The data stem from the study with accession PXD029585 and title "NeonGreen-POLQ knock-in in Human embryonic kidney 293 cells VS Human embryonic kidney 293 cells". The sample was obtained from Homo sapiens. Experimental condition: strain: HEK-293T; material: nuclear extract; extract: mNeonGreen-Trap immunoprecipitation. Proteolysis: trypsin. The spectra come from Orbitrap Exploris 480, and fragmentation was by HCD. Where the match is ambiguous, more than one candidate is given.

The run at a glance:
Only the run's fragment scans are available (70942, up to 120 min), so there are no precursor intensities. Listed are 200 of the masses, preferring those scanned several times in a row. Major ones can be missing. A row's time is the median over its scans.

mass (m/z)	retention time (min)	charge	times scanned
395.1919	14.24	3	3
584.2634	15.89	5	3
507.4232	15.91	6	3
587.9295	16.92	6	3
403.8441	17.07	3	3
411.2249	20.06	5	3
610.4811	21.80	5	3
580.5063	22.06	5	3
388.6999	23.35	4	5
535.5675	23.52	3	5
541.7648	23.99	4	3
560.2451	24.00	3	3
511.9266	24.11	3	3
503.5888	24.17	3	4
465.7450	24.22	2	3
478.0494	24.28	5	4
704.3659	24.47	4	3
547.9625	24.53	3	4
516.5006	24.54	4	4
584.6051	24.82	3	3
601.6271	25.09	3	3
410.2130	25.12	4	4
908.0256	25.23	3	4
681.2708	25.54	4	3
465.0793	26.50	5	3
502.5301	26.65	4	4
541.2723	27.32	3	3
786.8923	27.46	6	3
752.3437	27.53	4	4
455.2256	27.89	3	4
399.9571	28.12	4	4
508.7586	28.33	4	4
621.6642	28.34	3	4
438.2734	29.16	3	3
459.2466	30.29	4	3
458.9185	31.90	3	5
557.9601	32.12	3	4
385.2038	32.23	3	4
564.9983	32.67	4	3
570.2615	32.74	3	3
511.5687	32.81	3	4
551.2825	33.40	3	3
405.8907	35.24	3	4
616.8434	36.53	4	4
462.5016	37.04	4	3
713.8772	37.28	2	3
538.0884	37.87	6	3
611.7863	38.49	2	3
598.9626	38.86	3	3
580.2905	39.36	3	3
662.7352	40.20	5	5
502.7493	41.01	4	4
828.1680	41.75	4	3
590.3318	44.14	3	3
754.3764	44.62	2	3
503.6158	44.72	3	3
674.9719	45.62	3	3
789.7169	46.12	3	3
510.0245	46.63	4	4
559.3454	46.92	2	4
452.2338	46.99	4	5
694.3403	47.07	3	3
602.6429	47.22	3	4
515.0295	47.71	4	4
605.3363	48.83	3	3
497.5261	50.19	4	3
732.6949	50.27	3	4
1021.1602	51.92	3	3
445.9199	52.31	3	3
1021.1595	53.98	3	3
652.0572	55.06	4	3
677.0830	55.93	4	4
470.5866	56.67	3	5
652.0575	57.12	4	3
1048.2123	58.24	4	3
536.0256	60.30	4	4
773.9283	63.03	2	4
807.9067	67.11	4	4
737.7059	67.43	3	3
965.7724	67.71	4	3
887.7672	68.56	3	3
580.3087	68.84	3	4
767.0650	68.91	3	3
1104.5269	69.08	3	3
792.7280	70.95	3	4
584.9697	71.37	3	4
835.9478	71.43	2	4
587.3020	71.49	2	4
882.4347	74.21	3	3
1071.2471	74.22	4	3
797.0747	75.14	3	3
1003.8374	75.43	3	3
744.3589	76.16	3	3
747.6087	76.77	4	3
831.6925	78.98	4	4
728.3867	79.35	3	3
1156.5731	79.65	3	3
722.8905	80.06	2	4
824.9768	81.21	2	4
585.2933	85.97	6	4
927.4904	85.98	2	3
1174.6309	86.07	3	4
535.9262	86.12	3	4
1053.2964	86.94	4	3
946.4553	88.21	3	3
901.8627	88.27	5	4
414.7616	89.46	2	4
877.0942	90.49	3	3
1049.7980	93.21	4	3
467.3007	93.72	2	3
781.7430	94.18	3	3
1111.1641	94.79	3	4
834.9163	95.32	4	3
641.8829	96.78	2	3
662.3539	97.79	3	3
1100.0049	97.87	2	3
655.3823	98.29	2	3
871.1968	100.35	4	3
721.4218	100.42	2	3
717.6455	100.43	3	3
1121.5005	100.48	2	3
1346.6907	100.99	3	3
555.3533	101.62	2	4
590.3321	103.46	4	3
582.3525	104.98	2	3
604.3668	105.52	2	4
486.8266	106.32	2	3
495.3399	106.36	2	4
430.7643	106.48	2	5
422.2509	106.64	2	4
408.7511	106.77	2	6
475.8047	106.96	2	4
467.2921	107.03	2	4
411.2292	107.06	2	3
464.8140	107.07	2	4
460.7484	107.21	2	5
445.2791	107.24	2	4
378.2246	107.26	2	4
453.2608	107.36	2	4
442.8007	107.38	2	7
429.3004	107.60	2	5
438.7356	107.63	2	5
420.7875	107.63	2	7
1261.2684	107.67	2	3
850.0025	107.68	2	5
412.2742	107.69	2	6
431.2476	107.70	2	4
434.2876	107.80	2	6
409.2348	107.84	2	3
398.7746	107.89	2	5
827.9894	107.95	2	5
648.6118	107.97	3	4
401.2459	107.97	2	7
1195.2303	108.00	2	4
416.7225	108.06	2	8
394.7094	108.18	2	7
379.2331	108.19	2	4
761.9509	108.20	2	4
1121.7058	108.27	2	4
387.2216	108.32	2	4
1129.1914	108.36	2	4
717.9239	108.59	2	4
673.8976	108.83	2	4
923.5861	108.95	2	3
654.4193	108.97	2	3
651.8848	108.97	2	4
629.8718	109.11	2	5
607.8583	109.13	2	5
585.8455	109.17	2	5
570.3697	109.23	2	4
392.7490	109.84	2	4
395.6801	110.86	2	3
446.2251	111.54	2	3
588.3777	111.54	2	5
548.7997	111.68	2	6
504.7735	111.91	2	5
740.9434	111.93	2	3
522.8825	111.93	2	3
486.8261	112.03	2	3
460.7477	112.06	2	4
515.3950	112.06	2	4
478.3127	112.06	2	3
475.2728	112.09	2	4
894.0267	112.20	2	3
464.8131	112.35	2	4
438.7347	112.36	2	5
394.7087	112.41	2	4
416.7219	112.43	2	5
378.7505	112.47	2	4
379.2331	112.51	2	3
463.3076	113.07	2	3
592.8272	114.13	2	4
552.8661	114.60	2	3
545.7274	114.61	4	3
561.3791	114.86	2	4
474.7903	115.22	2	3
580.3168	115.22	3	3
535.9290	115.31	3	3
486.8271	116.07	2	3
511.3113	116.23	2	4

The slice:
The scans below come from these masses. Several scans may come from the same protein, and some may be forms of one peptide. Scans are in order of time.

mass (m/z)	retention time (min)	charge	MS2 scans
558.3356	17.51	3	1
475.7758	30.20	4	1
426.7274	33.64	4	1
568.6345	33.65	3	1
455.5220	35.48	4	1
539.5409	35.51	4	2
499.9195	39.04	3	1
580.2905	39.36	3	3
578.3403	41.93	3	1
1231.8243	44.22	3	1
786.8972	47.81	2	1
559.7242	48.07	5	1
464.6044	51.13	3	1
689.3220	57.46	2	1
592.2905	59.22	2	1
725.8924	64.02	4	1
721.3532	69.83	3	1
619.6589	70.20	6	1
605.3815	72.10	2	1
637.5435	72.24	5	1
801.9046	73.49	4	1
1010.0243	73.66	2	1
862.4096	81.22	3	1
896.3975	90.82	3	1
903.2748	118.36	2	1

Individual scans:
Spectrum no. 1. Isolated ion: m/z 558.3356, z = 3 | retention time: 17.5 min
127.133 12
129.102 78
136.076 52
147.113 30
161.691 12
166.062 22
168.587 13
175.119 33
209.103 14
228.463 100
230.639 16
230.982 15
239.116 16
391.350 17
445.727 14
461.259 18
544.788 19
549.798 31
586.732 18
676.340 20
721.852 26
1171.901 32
Peak assignments: none made
Possible identities: no confident match

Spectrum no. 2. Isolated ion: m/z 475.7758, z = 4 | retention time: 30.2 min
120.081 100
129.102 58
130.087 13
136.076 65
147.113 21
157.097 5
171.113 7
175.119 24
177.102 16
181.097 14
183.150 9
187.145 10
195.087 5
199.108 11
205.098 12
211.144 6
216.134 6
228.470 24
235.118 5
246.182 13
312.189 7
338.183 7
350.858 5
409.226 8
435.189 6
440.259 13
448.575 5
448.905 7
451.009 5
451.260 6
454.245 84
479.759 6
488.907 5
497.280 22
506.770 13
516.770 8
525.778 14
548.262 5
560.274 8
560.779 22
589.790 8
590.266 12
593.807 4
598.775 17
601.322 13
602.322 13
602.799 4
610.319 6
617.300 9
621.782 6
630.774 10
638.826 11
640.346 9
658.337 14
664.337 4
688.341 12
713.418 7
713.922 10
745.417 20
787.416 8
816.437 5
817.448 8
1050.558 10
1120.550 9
Peak assignments: 175.119 y1 | 350.858 y9 3+ | 440.259 y4 | 451.009 y16 4+ | 451.260 y16 4+ M+1 | 497.280 y13 3+ | 516.770 y9-H2O 2+ | 525.778 y9 2+ | 640.346 y11 2+ | 713.418 y13-CH4SO 2+ | 713.922 y13-CH4SO 2+ M+1 | 745.417 y13 2+ | 816.437 y7 | 1050.558 y9
Possible identities:
  VPTIPITKPHTM[Oxidation]KPAPR - probable
Protein: Lysine-specific demethylase 2A (KDM2A, Q9Y2K7)

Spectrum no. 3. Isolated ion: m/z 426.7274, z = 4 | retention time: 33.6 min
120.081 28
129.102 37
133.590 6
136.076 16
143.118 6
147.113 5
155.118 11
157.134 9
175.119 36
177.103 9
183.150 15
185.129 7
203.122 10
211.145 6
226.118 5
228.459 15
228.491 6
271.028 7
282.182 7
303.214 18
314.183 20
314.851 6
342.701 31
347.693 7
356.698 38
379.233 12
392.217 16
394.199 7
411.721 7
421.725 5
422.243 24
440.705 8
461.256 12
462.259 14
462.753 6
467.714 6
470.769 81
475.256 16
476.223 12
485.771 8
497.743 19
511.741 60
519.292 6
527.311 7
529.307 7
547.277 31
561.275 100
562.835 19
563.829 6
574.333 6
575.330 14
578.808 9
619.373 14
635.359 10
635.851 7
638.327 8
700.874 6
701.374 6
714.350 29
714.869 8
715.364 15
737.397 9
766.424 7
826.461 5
Peak assignments: 120.081 imm(F) | 175.119 y1 | 203.122 a2 | 421.725 y7 2+ | 485.771 y8 2+ | 578.808 y10 2+ | 635.359 y11 2+ | 701.374 b13 2+ | 714.350 y6 | 737.397 y13 2+
Possible identities:
  VMGFLADKKPEQGQR - probable
Protein: Cleavage and polyadenylation specificity factor subunit 3 (CPSF3, Q9UKF6)

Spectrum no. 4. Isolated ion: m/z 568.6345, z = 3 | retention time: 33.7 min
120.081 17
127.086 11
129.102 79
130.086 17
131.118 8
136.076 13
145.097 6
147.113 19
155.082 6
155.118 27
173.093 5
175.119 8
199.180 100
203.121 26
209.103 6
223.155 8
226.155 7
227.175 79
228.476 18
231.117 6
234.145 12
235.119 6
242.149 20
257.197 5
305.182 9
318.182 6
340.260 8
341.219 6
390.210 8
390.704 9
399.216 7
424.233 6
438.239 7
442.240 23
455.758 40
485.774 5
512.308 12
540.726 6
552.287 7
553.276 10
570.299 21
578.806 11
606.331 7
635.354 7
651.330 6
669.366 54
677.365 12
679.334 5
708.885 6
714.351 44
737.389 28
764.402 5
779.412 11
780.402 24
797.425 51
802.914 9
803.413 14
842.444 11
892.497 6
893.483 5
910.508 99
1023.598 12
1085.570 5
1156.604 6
Same neutral mass as scan 3, at another charge and at about the same time. Shared peaks include scan 3's y1, y6, y8 2+, y10 2+, y11 2+ and y13 2+.
Peak assignments: 120.081 imm(F) | 175.119 y1 | 203.121 a2 | 231.117 b2 | 485.774 y8 2+ | 570.299 y10-NH3 2+ | 578.806 y10 2+ | 635.354 y11 2+ | 708.885 y12 2+ | 714.351 y6 | 737.389 y13 2+ | 802.914 y14 2+ | 803.413 y14 2+ M+1 | 842.444 y7 | 1085.570 y9 | 1156.604 y10
Possible identities:
  VMGFLADKKPEQGQR - secure
Protein: Cleavage and polyadenylation specificity factor subunit 3 (CPSF3, Q9UKF6)

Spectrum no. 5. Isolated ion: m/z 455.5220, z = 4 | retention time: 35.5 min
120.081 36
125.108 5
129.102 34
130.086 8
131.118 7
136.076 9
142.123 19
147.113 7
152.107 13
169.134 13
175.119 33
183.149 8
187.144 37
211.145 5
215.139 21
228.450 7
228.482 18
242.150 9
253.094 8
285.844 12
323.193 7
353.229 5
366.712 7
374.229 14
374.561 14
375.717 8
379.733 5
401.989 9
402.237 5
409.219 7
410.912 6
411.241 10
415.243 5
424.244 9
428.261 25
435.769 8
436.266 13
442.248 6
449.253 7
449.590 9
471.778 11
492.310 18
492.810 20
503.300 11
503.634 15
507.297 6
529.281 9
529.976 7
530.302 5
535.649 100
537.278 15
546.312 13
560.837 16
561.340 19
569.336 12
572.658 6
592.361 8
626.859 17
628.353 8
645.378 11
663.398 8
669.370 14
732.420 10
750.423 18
Peak assignments: 175.119 y1 | 187.144 a2 | 215.139 b2 | 285.844 y8 3+ | 323.193 y6 2+ | 353.229 int PVR | 379.733 y7 2+ | 401.989 y16 4+ | 402.237 y16 4+ M+1 | 428.261 y8 2+ | 442.248 y4-NH3 | 471.778 y9 2+ | 503.300 y15 3+ | 503.634 y15 3+ M+1 | 507.297 y10 2+ | 529.281 y5-NH3 | 535.649 y16 3+ | 546.312 y5 | 569.336 y17 3+ | 592.361 int PVRPAA | 626.859 y13 2+ | 628.353 y6-NH3 | 645.378 y6
Possible identities:
  LTPVRPAAASPIVSGARR - secure
Protein: Lysine-specific demethylase 2A (KDM2A, Q9Y2K7)

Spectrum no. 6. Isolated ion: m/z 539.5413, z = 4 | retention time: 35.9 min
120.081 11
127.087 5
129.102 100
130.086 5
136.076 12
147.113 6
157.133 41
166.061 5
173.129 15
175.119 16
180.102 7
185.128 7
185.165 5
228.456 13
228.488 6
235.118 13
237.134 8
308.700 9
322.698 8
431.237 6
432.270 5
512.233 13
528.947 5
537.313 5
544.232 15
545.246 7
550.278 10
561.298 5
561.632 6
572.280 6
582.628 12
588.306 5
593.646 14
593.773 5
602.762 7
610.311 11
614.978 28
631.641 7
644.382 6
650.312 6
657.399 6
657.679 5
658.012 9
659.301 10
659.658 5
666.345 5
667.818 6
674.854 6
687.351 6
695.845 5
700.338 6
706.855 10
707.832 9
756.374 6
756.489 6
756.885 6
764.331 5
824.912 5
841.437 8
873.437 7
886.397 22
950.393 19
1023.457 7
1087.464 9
Peak assignments: 157.133 a2 | 175.119 y1 | 185.128 b2 | 322.698 b6 2+ | 431.237 int PPHV | 512.233 y9-CH4SO 2+ | 544.232 y9 2+ | 550.278 y14 3+ | 572.280 y5-CH4SO | 582.628 y15 3+ | 593.773 y10 2+ | 614.978 y16 3+ | 644.382 b6 | 650.312 y11 2+ | 657.679 y17 3+ | 658.012 y17 3+ M+1 | 674.854 y12-CH4SO 2+ | 700.338 y6-CH4SO | 706.855 y12 2+ | 756.374 y13 2+ | 764.331 y6 | 824.912 y14 2+ | 841.437 y15-CH4SO 2+ | 873.437 y15 2+ | 886.397 y8-CH4SO | 950.393 y8 | 1023.457 y9-CH4SO | 1087.464 y9
Possible identities:
  ALKPPHVILVHGEQNEM[Oxidation]AR - secure
Protein: Cleavage and polyadenylation specificity factor subunit 3 (CPSF3, Q9UKF6)

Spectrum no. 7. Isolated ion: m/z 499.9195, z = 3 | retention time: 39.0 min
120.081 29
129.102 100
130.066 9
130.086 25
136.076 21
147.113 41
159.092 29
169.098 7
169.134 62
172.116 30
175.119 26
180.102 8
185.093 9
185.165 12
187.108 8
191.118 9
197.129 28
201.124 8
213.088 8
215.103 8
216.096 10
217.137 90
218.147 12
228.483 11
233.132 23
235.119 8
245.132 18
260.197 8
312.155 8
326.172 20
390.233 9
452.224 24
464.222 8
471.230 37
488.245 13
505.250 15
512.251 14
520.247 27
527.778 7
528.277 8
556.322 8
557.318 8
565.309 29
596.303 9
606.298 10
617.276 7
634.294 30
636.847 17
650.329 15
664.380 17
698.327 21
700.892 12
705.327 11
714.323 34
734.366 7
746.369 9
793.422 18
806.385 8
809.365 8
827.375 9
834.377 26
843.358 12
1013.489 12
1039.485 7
Peak assignments: 136.076 imm(Y) | 175.119 y1 | 452.224 y3 | 488.245 y8-H2O 2+ | 505.250 b4 | 565.309 y4 | 596.303 b10-H2O 2+ | 606.298 a5 | 617.276 b5-NH3 | 634.294 b5 | 664.380 y5 | 705.327 b6 | 793.422 y6 | 834.377 b7
Possible identities:
  RAYNEAEVLYNR - secure
Protein: Structural maintenance of chromosomes protein 6 (SMC6, Q96SB8)

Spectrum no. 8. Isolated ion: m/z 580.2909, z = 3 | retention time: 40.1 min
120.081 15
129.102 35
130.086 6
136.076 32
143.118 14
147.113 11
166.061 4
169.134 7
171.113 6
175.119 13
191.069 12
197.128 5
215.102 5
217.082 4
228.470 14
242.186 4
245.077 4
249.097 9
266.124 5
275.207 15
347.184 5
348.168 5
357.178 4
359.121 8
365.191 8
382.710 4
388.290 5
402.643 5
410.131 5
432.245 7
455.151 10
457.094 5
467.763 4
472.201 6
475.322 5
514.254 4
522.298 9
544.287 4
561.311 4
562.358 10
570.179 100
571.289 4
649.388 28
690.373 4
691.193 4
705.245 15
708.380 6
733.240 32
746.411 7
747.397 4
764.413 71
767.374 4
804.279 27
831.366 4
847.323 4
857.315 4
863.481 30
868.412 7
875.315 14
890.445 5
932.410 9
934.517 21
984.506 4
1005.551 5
Peak assignments: 136.076 imm(Y) | 143.118 a2 | 171.113 b2 | 175.119 y1 | 348.168 y6-NH3 2+
Possible identities:
  GILGDWSNAISALYCR - uncertain
Protein: Syncollin (SYCN, Q0VAF6), if the peptide is right

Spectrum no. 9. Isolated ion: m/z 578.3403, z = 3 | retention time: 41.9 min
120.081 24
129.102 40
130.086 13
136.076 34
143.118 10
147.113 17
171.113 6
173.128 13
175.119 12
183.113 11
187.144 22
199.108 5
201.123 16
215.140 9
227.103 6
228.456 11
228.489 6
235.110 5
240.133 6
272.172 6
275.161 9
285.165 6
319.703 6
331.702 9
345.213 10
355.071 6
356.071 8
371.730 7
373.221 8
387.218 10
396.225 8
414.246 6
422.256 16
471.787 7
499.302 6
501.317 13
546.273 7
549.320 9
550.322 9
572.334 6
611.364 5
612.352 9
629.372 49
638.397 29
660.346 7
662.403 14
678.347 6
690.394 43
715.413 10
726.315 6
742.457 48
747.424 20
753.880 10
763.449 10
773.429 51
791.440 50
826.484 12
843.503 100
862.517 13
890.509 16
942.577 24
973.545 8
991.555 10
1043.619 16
Peak assignments: 129.102 y1-H2O | 130.086 y1-NH3 | 136.076 imm(Y) | 147.113 y1 | 171.113 int PT-CO | 173.128 int TV-CO | 183.113 int TV-H2O | 187.144 int LT-CO | 199.108 int PT | 201.123 int TV | 215.140 int LT | 285.165 int QR | 345.213 y3 | 371.730 y6 2+ | 387.218 b7-H2O 2+ | 396.225 b7 2+ | 414.246 b4 | 422.256 y7 2+ | 471.787 y8 2+ | 499.302 int TLQR | 501.317 y4 | 572.334 precursor-H2O 3+ | 611.364 y5-H2O | 612.352 y5-NH3 | 629.372 y5 | 662.403 a6 | 690.394 b6 | 742.457 y6 | 763.449 a7 | 773.429 b7-H2O | 791.440 b7 | 826.484 y7-NH3 | 843.503 y7 | 862.517 a8 | 890.509 b8 | 942.577 y8 | 973.545 b9-H2O | 991.555 b9 | 1043.619 y9
Possible identities:
  IRGSYLTVTLQRPTK - secure
Protein: Lysine-specific demethylase 2A (KDM2A, Q9Y2K7)

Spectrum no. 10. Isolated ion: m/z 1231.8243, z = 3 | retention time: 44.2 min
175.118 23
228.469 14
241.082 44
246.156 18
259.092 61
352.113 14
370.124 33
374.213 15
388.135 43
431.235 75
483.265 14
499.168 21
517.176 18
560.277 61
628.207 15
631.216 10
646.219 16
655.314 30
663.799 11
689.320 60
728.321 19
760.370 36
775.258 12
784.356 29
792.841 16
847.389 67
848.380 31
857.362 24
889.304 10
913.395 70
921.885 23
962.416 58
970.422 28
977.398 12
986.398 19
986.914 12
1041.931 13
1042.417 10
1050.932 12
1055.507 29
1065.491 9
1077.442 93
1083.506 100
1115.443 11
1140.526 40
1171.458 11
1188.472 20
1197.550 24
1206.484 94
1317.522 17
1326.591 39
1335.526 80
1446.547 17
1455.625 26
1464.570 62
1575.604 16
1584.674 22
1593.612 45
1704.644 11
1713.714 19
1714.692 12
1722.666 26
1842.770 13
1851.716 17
Peak assignments: 175.118 y1 | 241.082 int EE-H2O | 246.156 y2 | 259.092 int EE | 370.124 int EEE-H2O | 374.213 y4 | 388.135 int EEE | 431.235 y5 | 483.265 b4 | 517.176 int EEEE | 560.277 y6 | 655.314 b6 | 663.799 b13 2+ | 689.320 y7 | 728.321 b14 2+ | 784.356 b7 | 792.841 b15 2+ | 847.389 y9 | 857.362 b16 2+ | 913.395 b8 | 921.885 b17 2+ | 962.416 y10 | 970.422 b9 | 977.398 b18-H2O 2+ | 986.398 b18 2+ | 1042.417 b19-NH3 2+ | 1050.932 b19 2+ | 1055.507 a10 | 1065.491 b10-H2O | 1077.442 y11 | 1083.506 b10 | 1115.443 b20 2+ | 1140.526 b11 | 1171.458 b21-NH3 2+ | 1188.472 y12-H2O | 1197.550 b12 | 1206.484 y12 | 1317.522 y13-H2O | 1326.591 b13 | 1335.526 y13 | 1446.547 y14-H2O | 1455.625 b14 | 1464.570 y14 | 1575.604 y15-H2O | 1584.674 b15 | 1593.612 y15 | 1704.644 y16-H2O | 1713.714 b16 | 1722.666 y16 | 1842.770 b17
Possible identities:
  TPQRGDEEGLGGEEEEEEEEEEEDDSAEEGGAAR - secure
Protein: Lysine-specific demethylase 2A (KDM2A, Q9Y2K7)

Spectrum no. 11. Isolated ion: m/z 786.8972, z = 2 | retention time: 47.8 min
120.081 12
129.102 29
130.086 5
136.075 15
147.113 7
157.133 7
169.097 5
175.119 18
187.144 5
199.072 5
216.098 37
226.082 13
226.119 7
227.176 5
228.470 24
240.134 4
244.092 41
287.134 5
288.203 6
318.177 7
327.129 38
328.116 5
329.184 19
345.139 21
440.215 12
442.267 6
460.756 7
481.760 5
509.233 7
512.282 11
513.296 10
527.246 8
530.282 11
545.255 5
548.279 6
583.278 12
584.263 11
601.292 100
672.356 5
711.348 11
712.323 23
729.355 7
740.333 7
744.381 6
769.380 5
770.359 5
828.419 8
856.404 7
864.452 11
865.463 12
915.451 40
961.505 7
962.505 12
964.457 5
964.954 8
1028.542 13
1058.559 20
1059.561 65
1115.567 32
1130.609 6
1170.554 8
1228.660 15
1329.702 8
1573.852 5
Peak assignments: 129.102 y1-H2O | 130.086 y1-NH3 | 147.113 y1 | 216.098 a2 | 226.082 b2-H2O | 226.119 int QP | 244.092 b2 | 318.177 y3 | 327.129 b3-H2O | 328.116 b3-NH3 | 345.139 b3 | 440.215 b4-H2O | 527.246 b5-H2O | 545.255 b5 | 583.278 y6-H2O | 584.263 y6-NH3 | 601.292 y6 | 712.323 y7-NH3 | 729.355 y7 | 828.419 y8 | 915.451 y9 | 1028.542 y10 | 1115.567 y11 | 1228.660 y12 | 1329.702 y13
Possible identities:
  NETLSISVQPGEGNK - secure
Protein: Structural maintenance of chromosomes protein 6 (SMC6, Q96SB8)
Probably co-isolated: SQLLAPPPPSAPPGNK (2+), giving 329.184 b3 | 442.267 b4 | 512.282 y5 | 864.452 y9 | 961.505 y10 | 1058.559 y11

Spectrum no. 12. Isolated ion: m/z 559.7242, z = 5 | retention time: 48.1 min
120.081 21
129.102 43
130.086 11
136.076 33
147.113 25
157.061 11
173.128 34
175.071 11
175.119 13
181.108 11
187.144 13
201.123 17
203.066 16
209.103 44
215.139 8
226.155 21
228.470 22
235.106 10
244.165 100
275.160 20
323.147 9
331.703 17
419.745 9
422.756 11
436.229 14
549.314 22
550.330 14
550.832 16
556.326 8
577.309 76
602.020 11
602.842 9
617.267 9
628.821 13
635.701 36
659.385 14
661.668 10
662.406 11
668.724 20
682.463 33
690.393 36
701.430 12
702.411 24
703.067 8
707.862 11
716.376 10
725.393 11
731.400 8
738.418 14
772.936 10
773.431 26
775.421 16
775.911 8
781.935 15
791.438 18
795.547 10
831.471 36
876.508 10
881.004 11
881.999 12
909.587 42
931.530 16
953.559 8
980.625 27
Relative to scan 9, the neutral mass is about 1061.59 Da heavier. Recurring here: scan 9's b6, b7 and y1.
Peak assignments: 129.102 y1-H2O | 130.086 y1-NH3 | 136.076 imm(Y) | 147.113 y1 | 226.155 y2-H2O | 244.165 y2 | 419.745 y8 2+ | 549.314 a5 | 577.309 b5 | 602.020 y16 3+ | 635.701 y17 3+ | 668.724 y18 3+ | 690.393 b6 | 702.411 y19 3+ | 773.431 b7-H2O | 791.438 b7
Possible identities:
  IRGSYLTVTLQRPTKELHGTSIVPK - probable
Protein: Lysine-specific demethylase 2A (KDM2A, Q9Y2K7)

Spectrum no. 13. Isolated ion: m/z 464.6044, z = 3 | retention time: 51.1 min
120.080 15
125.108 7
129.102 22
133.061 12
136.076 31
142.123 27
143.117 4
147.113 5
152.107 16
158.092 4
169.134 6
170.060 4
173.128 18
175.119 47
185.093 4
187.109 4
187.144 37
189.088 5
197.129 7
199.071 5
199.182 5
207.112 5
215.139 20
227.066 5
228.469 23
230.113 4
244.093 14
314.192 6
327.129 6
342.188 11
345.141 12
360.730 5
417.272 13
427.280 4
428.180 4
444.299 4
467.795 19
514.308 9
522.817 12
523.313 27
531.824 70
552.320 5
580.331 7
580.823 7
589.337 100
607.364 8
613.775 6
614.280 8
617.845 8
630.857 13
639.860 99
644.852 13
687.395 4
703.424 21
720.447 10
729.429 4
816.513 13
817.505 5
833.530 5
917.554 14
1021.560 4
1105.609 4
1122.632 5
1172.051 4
Peak assignments: 136.076 imm(Y) | 158.092 y1-NH3 | 175.119 y1 | 187.144 a2 | 197.129 b2-H2O | 215.139 b2 | 230.113 int QT | 244.093 int DQ | 314.192 y2-NH3 | 327.129 int TDQ-H2O | 345.141 int TDQ | 360.730 y5 2+ | 417.272 y6 2+ | 427.280 y3-NH3 | 444.299 y3 | 467.795 y7 2+ | 522.817 y8-H2O 2+ | 523.313 y8-NH3 2+ | 531.824 y8 2+ | 580.331 y9-H2O 2+ | 580.823 y9-NH3 2+ | 589.337 y9 2+ | 607.364 y4 | 630.857 y10-H2O 2+ | 639.860 y10 2+ | 703.424 y5-NH3 | 720.447 y5 | 816.513 y6-NH3 | 833.530 y6 | 917.554 y7-NH3
Possible identities:
  LTDQTLIYLRR - secure
Protein: Lysine-specific demethylase 2A (KDM2A, Q9Y2K7)

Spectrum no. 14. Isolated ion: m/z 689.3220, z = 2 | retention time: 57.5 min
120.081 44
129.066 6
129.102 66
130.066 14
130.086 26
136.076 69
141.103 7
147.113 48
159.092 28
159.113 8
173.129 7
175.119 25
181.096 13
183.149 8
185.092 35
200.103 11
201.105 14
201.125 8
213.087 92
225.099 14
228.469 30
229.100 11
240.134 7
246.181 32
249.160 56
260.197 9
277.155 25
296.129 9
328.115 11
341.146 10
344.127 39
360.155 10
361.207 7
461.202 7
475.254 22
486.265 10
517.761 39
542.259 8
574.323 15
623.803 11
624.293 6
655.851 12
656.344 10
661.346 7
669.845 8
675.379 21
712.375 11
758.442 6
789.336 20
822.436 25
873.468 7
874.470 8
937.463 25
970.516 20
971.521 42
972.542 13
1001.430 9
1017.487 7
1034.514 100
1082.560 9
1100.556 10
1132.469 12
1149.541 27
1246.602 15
Peak assignments: 120.081 imm(F) | 129.102 y1-H2O | 130.086 y1-NH3 | 147.113 y1 | 173.129 int TV-CO | 185.092 int PD-CO | 201.105 a2 | 201.125 int TV | 213.087 int PD | 229.100 b2 | 246.181 y2 | 328.115 int DPD | 344.127 b3 | 360.155 int PDF | 361.207 y3 | 461.202 int PDFT | 475.254 y4 | 517.761 y9 2+ | 574.323 y5 | 623.803 y11 2+ | 822.436 y7 | 937.463 y8 | 1017.487 y9-NH3 | 1034.514 y9 | 1132.469 b10 | 1149.541 y10 | 1246.602 y11
Possible identities:
  MPDPDFTVNDVK - secure
Protein: Lysine-specific demethylase 2A (KDM2A, Q9Y2K7)

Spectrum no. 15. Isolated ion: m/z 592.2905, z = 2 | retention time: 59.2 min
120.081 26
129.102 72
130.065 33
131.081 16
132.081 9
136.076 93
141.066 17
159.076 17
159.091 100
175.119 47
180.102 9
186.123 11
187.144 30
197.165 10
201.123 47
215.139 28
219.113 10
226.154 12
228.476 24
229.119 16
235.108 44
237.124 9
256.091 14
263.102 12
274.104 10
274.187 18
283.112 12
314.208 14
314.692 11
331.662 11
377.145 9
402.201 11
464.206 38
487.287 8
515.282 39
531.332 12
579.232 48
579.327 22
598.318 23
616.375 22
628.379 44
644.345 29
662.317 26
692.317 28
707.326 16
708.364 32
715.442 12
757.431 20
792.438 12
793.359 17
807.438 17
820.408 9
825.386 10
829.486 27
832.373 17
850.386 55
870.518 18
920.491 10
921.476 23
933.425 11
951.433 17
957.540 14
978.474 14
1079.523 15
Peak assignments: 120.081 imm(F) | 136.076 imm(Y) | 175.119 y1 | 235.108 a2 | 263.102 b2 | 377.145 b3 | 579.327 y4 | 708.364 y5 | 807.438 y6 | 921.476 y7
Possible identities:
  DFNVEYIQR - secure
Protein: Lysine-specific demethylase 2A (KDM2A, Q9Y2K7)
Probably co-isolated: KGTDIM[Oxidation]YTGTLDCWR (3+), giving 186.123 b2 | 402.201 b4 | 464.206 y3 | 515.282 b5 | 579.232 y4 | 662.317 b6 | 692.317 y5 | 793.359 y6 | 850.386 y7 | 951.433 y8

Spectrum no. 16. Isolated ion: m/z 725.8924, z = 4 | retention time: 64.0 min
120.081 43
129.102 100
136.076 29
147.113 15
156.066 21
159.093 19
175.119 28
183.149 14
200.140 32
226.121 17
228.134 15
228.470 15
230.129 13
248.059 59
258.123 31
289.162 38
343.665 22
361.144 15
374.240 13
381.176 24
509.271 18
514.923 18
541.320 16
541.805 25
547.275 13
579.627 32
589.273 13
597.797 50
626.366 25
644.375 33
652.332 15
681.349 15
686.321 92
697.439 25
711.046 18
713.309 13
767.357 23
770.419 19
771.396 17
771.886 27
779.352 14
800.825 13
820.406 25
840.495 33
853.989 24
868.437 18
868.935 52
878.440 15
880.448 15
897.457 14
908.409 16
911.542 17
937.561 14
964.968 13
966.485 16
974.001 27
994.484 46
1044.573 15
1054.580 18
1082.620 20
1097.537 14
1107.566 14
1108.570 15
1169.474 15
Peak assignments: 159.093 imm(W) | 175.119 y1 | 228.134 int AVG | 230.129 a2 | 258.123 b2 | 289.162 y2 | 343.665 y6 2+ | 381.176 int PPAD | 509.271 int PPADK | 589.273 y5 | 597.797 y11 2+ | 686.321 y6 | 711.046 y19 3+ | 770.419 b7 | 853.989 b15 2+ | 1097.537 y10
Possible identities:
  WAVGIKDPQIRDLLTPPADKPGQDNR - probable
Protein: Lysine-specific demethylase 2A (KDM2A, Q9Y2K7)
Probably co-isolated: RSVLTSPVANGVNLDYDGLGK (3+), giving 147.113 y1 | 374.240 y4 | 644.375 b6 | 652.332 y6 | 767.357 y7 | 840.495 b8 | 994.484 y9

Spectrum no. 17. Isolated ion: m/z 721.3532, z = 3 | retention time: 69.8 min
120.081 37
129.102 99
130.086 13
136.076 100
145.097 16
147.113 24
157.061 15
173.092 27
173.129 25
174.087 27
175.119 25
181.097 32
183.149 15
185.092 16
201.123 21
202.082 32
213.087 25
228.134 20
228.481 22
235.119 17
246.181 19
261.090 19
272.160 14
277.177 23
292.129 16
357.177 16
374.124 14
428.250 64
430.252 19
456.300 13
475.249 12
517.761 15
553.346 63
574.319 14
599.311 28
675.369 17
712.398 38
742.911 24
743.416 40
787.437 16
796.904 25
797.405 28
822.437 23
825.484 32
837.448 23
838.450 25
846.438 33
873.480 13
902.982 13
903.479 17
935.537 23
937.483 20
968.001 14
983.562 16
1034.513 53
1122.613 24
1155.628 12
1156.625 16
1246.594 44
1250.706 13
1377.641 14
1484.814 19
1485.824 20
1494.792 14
Against scan 14, this peptide measures about 784.41 Da heavier. Recurring here: scan 14's y1, y2, y4, y5, y7, y9, y9 2+ and y11.
Peak assignments: 120.081 imm(F) | 129.102 y1-H2O | 130.086 y1-NH3 | 147.113 y1 | 174.087 a2 | 202.082 b2 | 228.134 int GLG | 246.181 y2 | 475.249 y4 | 517.761 y9 2+ | 574.319 y5 | 675.369 y6 | 822.437 y7 | 1034.513 y9 | 1246.594 y11 | 1377.641 y12
Possible identities:
  NSDGLGIKMPDPDFTVNDVK - secure
Protein: Lysine-specific demethylase 2A (KDM2A, Q9Y2K7)
Probably co-isolated: TAICNLILGNPPSK (2+), giving 173.092 b2 | 428.250 y4 | 599.311 y6 | 712.398 y7 | 825.484 y8

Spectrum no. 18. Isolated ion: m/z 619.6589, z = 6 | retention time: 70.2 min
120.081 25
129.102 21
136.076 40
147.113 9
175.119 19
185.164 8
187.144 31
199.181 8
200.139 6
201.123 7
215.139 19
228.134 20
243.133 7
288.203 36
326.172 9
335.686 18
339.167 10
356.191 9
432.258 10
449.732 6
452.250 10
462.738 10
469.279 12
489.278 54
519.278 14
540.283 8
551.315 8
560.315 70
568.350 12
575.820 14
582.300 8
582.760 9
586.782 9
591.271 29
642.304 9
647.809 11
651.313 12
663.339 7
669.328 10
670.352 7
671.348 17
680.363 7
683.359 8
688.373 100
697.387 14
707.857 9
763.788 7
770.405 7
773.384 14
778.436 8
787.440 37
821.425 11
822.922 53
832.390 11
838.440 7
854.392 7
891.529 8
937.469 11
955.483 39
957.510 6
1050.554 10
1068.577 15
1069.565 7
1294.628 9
Peak assignments: 129.102 y1-H2O | 136.076 imm(Y) | 147.113 y1 | 582.760 b10-NH3 2+ | 586.782 y10 2+ | 591.271 b10 2+ | 642.304 y11-H2O 2+ | 647.809 b11 2+ | 651.313 y11 2+ | 707.857 y12 2+ | 821.425 y7 | 1294.628 b11
Possible identities:
  QEDRHLMAAEIPNIKPDILIIESTYGTHIHEK selected as M+1 - uncertain
Protein: Cleavage and polyadenylation specificity factor subunit 3 (CPSF3, Q9UKF6), if the peptide is right

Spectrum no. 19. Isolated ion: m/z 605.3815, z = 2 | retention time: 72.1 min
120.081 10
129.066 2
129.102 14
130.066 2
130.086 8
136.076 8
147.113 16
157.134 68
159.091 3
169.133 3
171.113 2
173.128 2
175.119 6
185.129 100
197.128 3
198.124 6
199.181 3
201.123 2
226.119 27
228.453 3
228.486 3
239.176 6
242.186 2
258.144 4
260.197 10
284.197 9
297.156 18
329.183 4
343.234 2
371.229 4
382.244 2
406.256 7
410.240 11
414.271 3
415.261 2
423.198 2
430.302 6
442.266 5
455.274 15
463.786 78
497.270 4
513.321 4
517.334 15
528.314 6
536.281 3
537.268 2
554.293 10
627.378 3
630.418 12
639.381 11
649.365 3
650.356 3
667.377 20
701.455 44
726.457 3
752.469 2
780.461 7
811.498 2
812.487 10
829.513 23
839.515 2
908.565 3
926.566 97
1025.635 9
Peak assignments: 129.102 y1-H2O | 130.086 y1-NH3 | 147.113 y1 | 157.134 a2 | 169.133 int VP-CO | 171.113 int GI | 173.128 int LS-CO | 185.129 b2 | 197.128 int VP | 198.124 int PQ-CO | 201.123 int LS | 226.119 int PQ | 242.186 y2-H2O | 258.144 int LSG | 260.197 y2 | 284.197 b3 | 297.156 int PQA | 329.183 int ALSG | 371.229 int LSGI | 406.256 y8-H2O 2+ | 410.240 int PQAL | 415.261 y8 2+ | 430.302 y4 | 455.274 y9-NH3 2+ | 463.786 y9 2+ | 497.270 int PQALS | 513.321 y10 2+ | 517.334 y5 | 554.293 int PQALSG | 630.418 y6 | 701.455 y7 | 752.469 a8 | 780.461 b8 | 811.498 y8-H2O | 812.487 y8-NH3 | 829.513 y8 | 908.565 y9-H2O | 926.566 y9 | 1025.635 y10
Possible identities:
  AIVPQALSGIIK - secure
Protein: Lysine-specific demethylase 2A (KDM2A, Q9Y2K7)

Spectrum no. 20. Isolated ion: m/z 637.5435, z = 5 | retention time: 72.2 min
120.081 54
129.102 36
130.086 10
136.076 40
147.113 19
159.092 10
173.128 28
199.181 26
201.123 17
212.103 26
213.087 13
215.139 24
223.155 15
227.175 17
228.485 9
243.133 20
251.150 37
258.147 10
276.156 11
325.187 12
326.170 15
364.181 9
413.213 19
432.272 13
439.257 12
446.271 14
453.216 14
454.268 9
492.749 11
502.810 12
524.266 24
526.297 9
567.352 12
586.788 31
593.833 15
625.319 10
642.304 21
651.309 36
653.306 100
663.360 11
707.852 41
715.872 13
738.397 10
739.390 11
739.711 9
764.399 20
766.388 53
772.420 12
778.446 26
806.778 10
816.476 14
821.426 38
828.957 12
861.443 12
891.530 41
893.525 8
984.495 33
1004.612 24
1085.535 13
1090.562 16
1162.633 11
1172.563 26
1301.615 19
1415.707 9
Peak assignments: 129.102 y1-H2O | 130.086 y1-NH3 | 136.076 imm(Y) | 147.113 y1 | 199.181 int IL-CO | 212.103 int PN | 213.087 int PD | 215.139 int EI-CO | 223.155 a2 | 227.175 int IL | 243.133 int EI | 251.150 b2 | 258.147 y2-H2O | 276.156 y2 | 325.187 int IPN | 326.170 int PDI | 364.181 b3-H2O | 413.213 y3 | 439.257 int PDIL | 454.268 int IKPD | 492.749 y8 2+ | 524.266 b5 | 526.297 y4 | 586.788 y10 2+ | 642.304 y11-H2O 2+ | 651.309 y11 2+ | 653.306 b6 | 663.360 y5 | 707.852 y12 2+ | 715.872 b13 2+ | 738.397 a7 | 764.399 y6 | 766.388 b7 | 772.420 b14 2+ | 806.778 y21 3+ | 821.426 y7 | 828.957 b15 2+ | 984.495 y8 | 1085.535 y9 | 1090.562 b10 | 1172.563 y10 | 1301.615 y11
Possible identities:
  HLMAAEIPNIKPDILIIESTYGTHIHEK - secure
Protein: Cleavage and polyadenylation specificity factor subunit 3 (CPSF3, Q9UKF6)

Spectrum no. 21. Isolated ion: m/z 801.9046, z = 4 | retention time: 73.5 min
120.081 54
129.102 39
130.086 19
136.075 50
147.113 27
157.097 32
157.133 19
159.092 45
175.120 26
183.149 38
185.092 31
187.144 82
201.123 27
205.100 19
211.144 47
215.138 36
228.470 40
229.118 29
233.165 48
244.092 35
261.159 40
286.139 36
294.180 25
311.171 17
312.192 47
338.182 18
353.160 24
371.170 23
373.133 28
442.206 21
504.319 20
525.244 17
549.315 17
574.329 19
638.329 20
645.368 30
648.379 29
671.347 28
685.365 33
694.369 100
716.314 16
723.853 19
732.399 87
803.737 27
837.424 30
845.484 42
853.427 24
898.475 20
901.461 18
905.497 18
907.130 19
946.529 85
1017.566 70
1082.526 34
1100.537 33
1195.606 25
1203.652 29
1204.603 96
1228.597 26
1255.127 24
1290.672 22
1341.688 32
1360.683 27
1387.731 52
Peak assignments: 120.081 imm(F) | 129.102 y1-H2O | 130.086 y1-NH3 | 147.113 y1 | 159.092 imm(W) | 201.123 a2 | 229.118 b2 | 244.092 int DGA | 286.139 b3 | 294.180 int PLT-H2O | 312.192 int PLT | 373.133 int DGAE | 803.737 b22 3+ | 853.427 y7 | 907.130 y23 3+ | 1082.526 y9 | 1195.606 y10 | 1204.603 y20 2+ | 1255.127 y21 2+ | 1290.672 y11-H2O
Possible identities:
  IDGAEPLTPEETEEKEKLLTQGFTNWTK - probable
Protein: SWI/SNF-related matrix-associated actin-dependent regulator of chromatin subfamily A member 1 (SMARCA1, P28370)

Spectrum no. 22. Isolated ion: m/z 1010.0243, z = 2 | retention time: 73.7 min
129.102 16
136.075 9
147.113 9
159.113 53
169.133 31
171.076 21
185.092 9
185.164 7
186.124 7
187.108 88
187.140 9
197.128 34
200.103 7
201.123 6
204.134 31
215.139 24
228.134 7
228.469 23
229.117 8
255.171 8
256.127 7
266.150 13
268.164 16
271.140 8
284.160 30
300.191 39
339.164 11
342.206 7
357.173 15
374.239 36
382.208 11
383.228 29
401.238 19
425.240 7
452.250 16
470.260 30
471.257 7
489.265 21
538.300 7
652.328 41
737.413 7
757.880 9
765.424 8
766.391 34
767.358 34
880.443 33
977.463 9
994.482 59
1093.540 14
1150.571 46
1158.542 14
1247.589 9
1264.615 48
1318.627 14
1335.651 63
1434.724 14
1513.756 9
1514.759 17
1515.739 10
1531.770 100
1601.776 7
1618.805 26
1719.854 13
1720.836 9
Peak assignments: 129.102 y1-H2O | 136.075 imm(Y) | 147.113 y1 | 159.113 a2 | 169.133 int PV-CO | 185.092 int SP | 186.124 y2-H2O | 187.108 b2 | 197.128 int PV | 201.123 int LD-CO | 204.134 y2 | 215.139 int LT | 228.134 int NL | 229.117 int LD | 266.150 int SPV-H2O | 268.164 int PVA | 271.140 int NGV | 284.160 int SPV | 300.191 b3 | 374.239 y4 | 382.208 int PVAN | 383.228 b4-H2O | 401.238 b4 | 470.260 b5-H2O | 471.257 y5-H2O | 489.265 y5 | 538.300 int PVANGV | 652.328 y6 | 737.413 b8-H2O | 757.880 y15-NH3 2+ | 766.391 y15 2+ | 767.358 y7 | 880.443 y8 | 977.463 y9-NH3 | 994.482 y9 | 1150.571 y11 | 1247.589 y12-NH3 | 1264.615 y12 | 1318.627 y13-NH3 | 1335.651 y13 | 1434.724 y14 | 1513.756 b15-NH3 | 1514.759 y15-NH3 | 1531.770 y15 | 1601.776 y16-NH3 | 1618.805 y16 | 1719.854 y17
Possible identities:
  SVLTSPVANGVNLDYDGLGK - secure
Protein: Lysine-specific demethylase 2A (KDM2A, Q9Y2K7)

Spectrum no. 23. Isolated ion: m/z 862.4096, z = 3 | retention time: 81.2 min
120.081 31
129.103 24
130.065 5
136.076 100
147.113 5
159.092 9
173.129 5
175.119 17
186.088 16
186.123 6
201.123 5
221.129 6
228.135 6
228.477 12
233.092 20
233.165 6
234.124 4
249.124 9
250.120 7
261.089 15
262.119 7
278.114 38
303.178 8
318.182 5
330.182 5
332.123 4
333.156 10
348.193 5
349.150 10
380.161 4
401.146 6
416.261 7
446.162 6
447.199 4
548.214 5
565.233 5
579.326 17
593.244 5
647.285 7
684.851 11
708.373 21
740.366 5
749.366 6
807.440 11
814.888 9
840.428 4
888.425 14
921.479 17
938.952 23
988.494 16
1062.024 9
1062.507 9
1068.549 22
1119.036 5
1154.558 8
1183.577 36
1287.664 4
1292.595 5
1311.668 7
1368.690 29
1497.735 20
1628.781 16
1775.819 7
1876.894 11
Compared with scan 15, this peptide measures about 1401.64 Da heavier. Recurring here: scan 15's y1, y4, y5, y6 and y7.
Peak assignments: 120.081 imm(F) | 136.076 imm(Y) | 173.129 int VT-CO | 175.119 y1 | 186.088 int NA | 186.123 int GK | 201.123 int VT | 221.129 int TF-CO | 234.124 int NF-CO | 249.124 int TF | 250.120 a2 | 261.089 b2-NH3 | 262.119 int NF | 278.114 b2 | 303.178 y2 | 330.182 int FVT-H2O | 332.123 b3-NH3 | 333.156 int ANF | 348.193 int FVT | 349.150 b3 | 380.161 int TFM | 416.261 y3 | 446.162 b4-NH3 | 447.199 int NANF | 579.326 y4 | 593.244 b5-NH3 | 684.851 y11 2+ | 708.373 y5 | 740.366 y12-H2O 2+ | 749.366 y12 2+ | 807.440 y6 | 814.888 y13 2+ | 888.425 y14 2+ | 921.479 y7 | 938.952 y15 2+ | 988.494 y16 2+ | 1062.024 y17 2+ | 1068.549 y8 | 1119.036 y18 2+ | 1154.558 y19 2+ | 1183.577 y9 | 1311.668 y10 | 1368.690 y11 | 1497.735 y12 | 1628.781 y13 | 1876.894 y15
Possible identities:
  YNANFVTFMEGKDFNVEYIQR - secure
Protein: Lysine-specific demethylase 2A (KDM2A, Q9Y2K7)

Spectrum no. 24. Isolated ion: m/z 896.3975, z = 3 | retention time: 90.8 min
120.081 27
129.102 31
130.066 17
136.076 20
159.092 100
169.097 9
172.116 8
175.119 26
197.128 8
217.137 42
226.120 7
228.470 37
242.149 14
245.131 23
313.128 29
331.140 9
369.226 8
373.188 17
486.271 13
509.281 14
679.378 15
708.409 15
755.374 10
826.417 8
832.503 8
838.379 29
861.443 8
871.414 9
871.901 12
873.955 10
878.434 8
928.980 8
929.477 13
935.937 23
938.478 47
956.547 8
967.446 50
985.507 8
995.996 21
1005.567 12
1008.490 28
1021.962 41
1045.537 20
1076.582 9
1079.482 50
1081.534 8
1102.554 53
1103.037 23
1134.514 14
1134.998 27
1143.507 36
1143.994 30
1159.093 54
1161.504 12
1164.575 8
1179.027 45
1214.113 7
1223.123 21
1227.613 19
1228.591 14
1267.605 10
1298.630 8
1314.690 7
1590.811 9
Peak assignments: 120.081 imm(F) | 159.092 imm(W) | 175.119 y1 | 313.128 b3-H2O | 331.140 b3 | 871.414 y13 2+ | 935.937 y14 2+ | 1021.962 y16 2+ | 1079.482 y17 2+ | 1134.514 y18-H2O 2+ | 1134.998 y18-NH3 2+ | 1143.507 y18 2+ | 1179.027 y19 2+
Possible identities:
  GSWAQDGDESWMQREVWMSVFR - probable
Protein: Lysine-specific demethylase 2A (KDM2A, Q9Y2K7)

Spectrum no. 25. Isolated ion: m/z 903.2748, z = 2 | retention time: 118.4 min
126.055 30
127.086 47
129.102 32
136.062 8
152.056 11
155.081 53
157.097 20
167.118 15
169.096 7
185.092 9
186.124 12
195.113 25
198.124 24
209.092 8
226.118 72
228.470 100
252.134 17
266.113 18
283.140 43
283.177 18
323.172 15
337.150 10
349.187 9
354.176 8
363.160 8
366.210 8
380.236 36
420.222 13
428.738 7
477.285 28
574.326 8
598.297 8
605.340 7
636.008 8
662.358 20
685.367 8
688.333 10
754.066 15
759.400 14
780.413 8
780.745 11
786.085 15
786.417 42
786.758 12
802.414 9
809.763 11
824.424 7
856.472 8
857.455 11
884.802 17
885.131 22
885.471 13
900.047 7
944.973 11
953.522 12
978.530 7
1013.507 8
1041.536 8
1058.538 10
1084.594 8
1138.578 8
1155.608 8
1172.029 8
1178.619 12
Peak assignments: none made
Possible identities: not identified

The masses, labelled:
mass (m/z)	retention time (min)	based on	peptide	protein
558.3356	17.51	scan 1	unassigned	-
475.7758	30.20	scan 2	VPTIPITKPHTM[Oxidation]KPAPR	KDM2A
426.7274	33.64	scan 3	VMGFLADKKPEQGQR	CPSF3
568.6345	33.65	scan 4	VMGFLADKKPEQGQR	CPSF3
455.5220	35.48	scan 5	LTPVRPAAASPIVSGARR	KDM2A
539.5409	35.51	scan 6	ALKPPHVILVHGEQNEM[Oxidation]AR	CPSF3
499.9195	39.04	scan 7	RAYNEAEVLYNR	SMC6
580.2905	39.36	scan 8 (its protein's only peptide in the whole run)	GILGDWSNAISALYCR (uncertain)	SYCN, if the peptide is right (rests on one peptide)
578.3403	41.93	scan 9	IRGSYLTVTLQRPTK	KDM2A
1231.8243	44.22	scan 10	TPQRGDEEGLGGEEEEEEEEEEEDDSAEEGGAAR	KDM2A
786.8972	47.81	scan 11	NETLSISVQPGEGNK	SMC6
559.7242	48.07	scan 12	IRGSYLTVTLQRPTKELHGTSIVPK	KDM2A
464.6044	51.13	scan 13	LTDQTLIYLRR	KDM2A
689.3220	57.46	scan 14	MPDPDFTVNDVK	KDM2A
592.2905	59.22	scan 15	DFNVEYIQR	KDM2A
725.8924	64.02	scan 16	WAVGIKDPQIRDLLTPPADKPGQDNR	KDM2A
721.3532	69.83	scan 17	NSDGLGIKMPDPDFTVNDVK	KDM2A
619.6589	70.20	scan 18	QEDRHLMAAEIPNIKPDILIIESTYGTHIHEK selected as M+1 (uncertain)	CPSF3, if the peptide is right
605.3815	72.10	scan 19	AIVPQALSGIIK	KDM2A
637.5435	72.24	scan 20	HLMAAEIPNIKPDILIIESTYGTHIHEK	CPSF3
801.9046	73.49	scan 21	IDGAEPLTPEETEEKEKLLTQGFTNWTK	SMARCA1
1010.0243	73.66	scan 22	SVLTSPVANGVNLDYDGLGK	KDM2A
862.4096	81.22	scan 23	YNANFVTFMEGKDFNVEYIQR	KDM2A
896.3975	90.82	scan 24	GSWAQDGDESWMQREVWMSVFR	KDM2A
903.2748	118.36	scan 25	unassigned	-

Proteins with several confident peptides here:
- Scans 2, 5, 9, 10, 12, 13, 14, 15, 16, 17, 19, 22, 23 and 24: 14 peptides of Lysine-specific demethylase 2A (KDM2A, Q9Y2K7). These scans cover residues 49-69, 80-99, 390-409, 532-566, 794-818, 844-877, 882-903, 940-951, 1010-1035 and 1107-1117 of its 1162 residues.
- Scans 3, 4, 6 and 20: 3 peptides of Cleavage and polyadenylation specificity factor subunit 3 (CPSF3, Q9UKF6). These scans cover residues 187-214, 408-426 and 466-480 of its 684 residues. Scan 18 may belong here too.
- Scans 7 and 11: 2 peptides of Structural maintenance of chromosomes protein 6 (SMC6, Q96SB8). These scans cover residues 358-369 and 964-978 of its 1091 residues.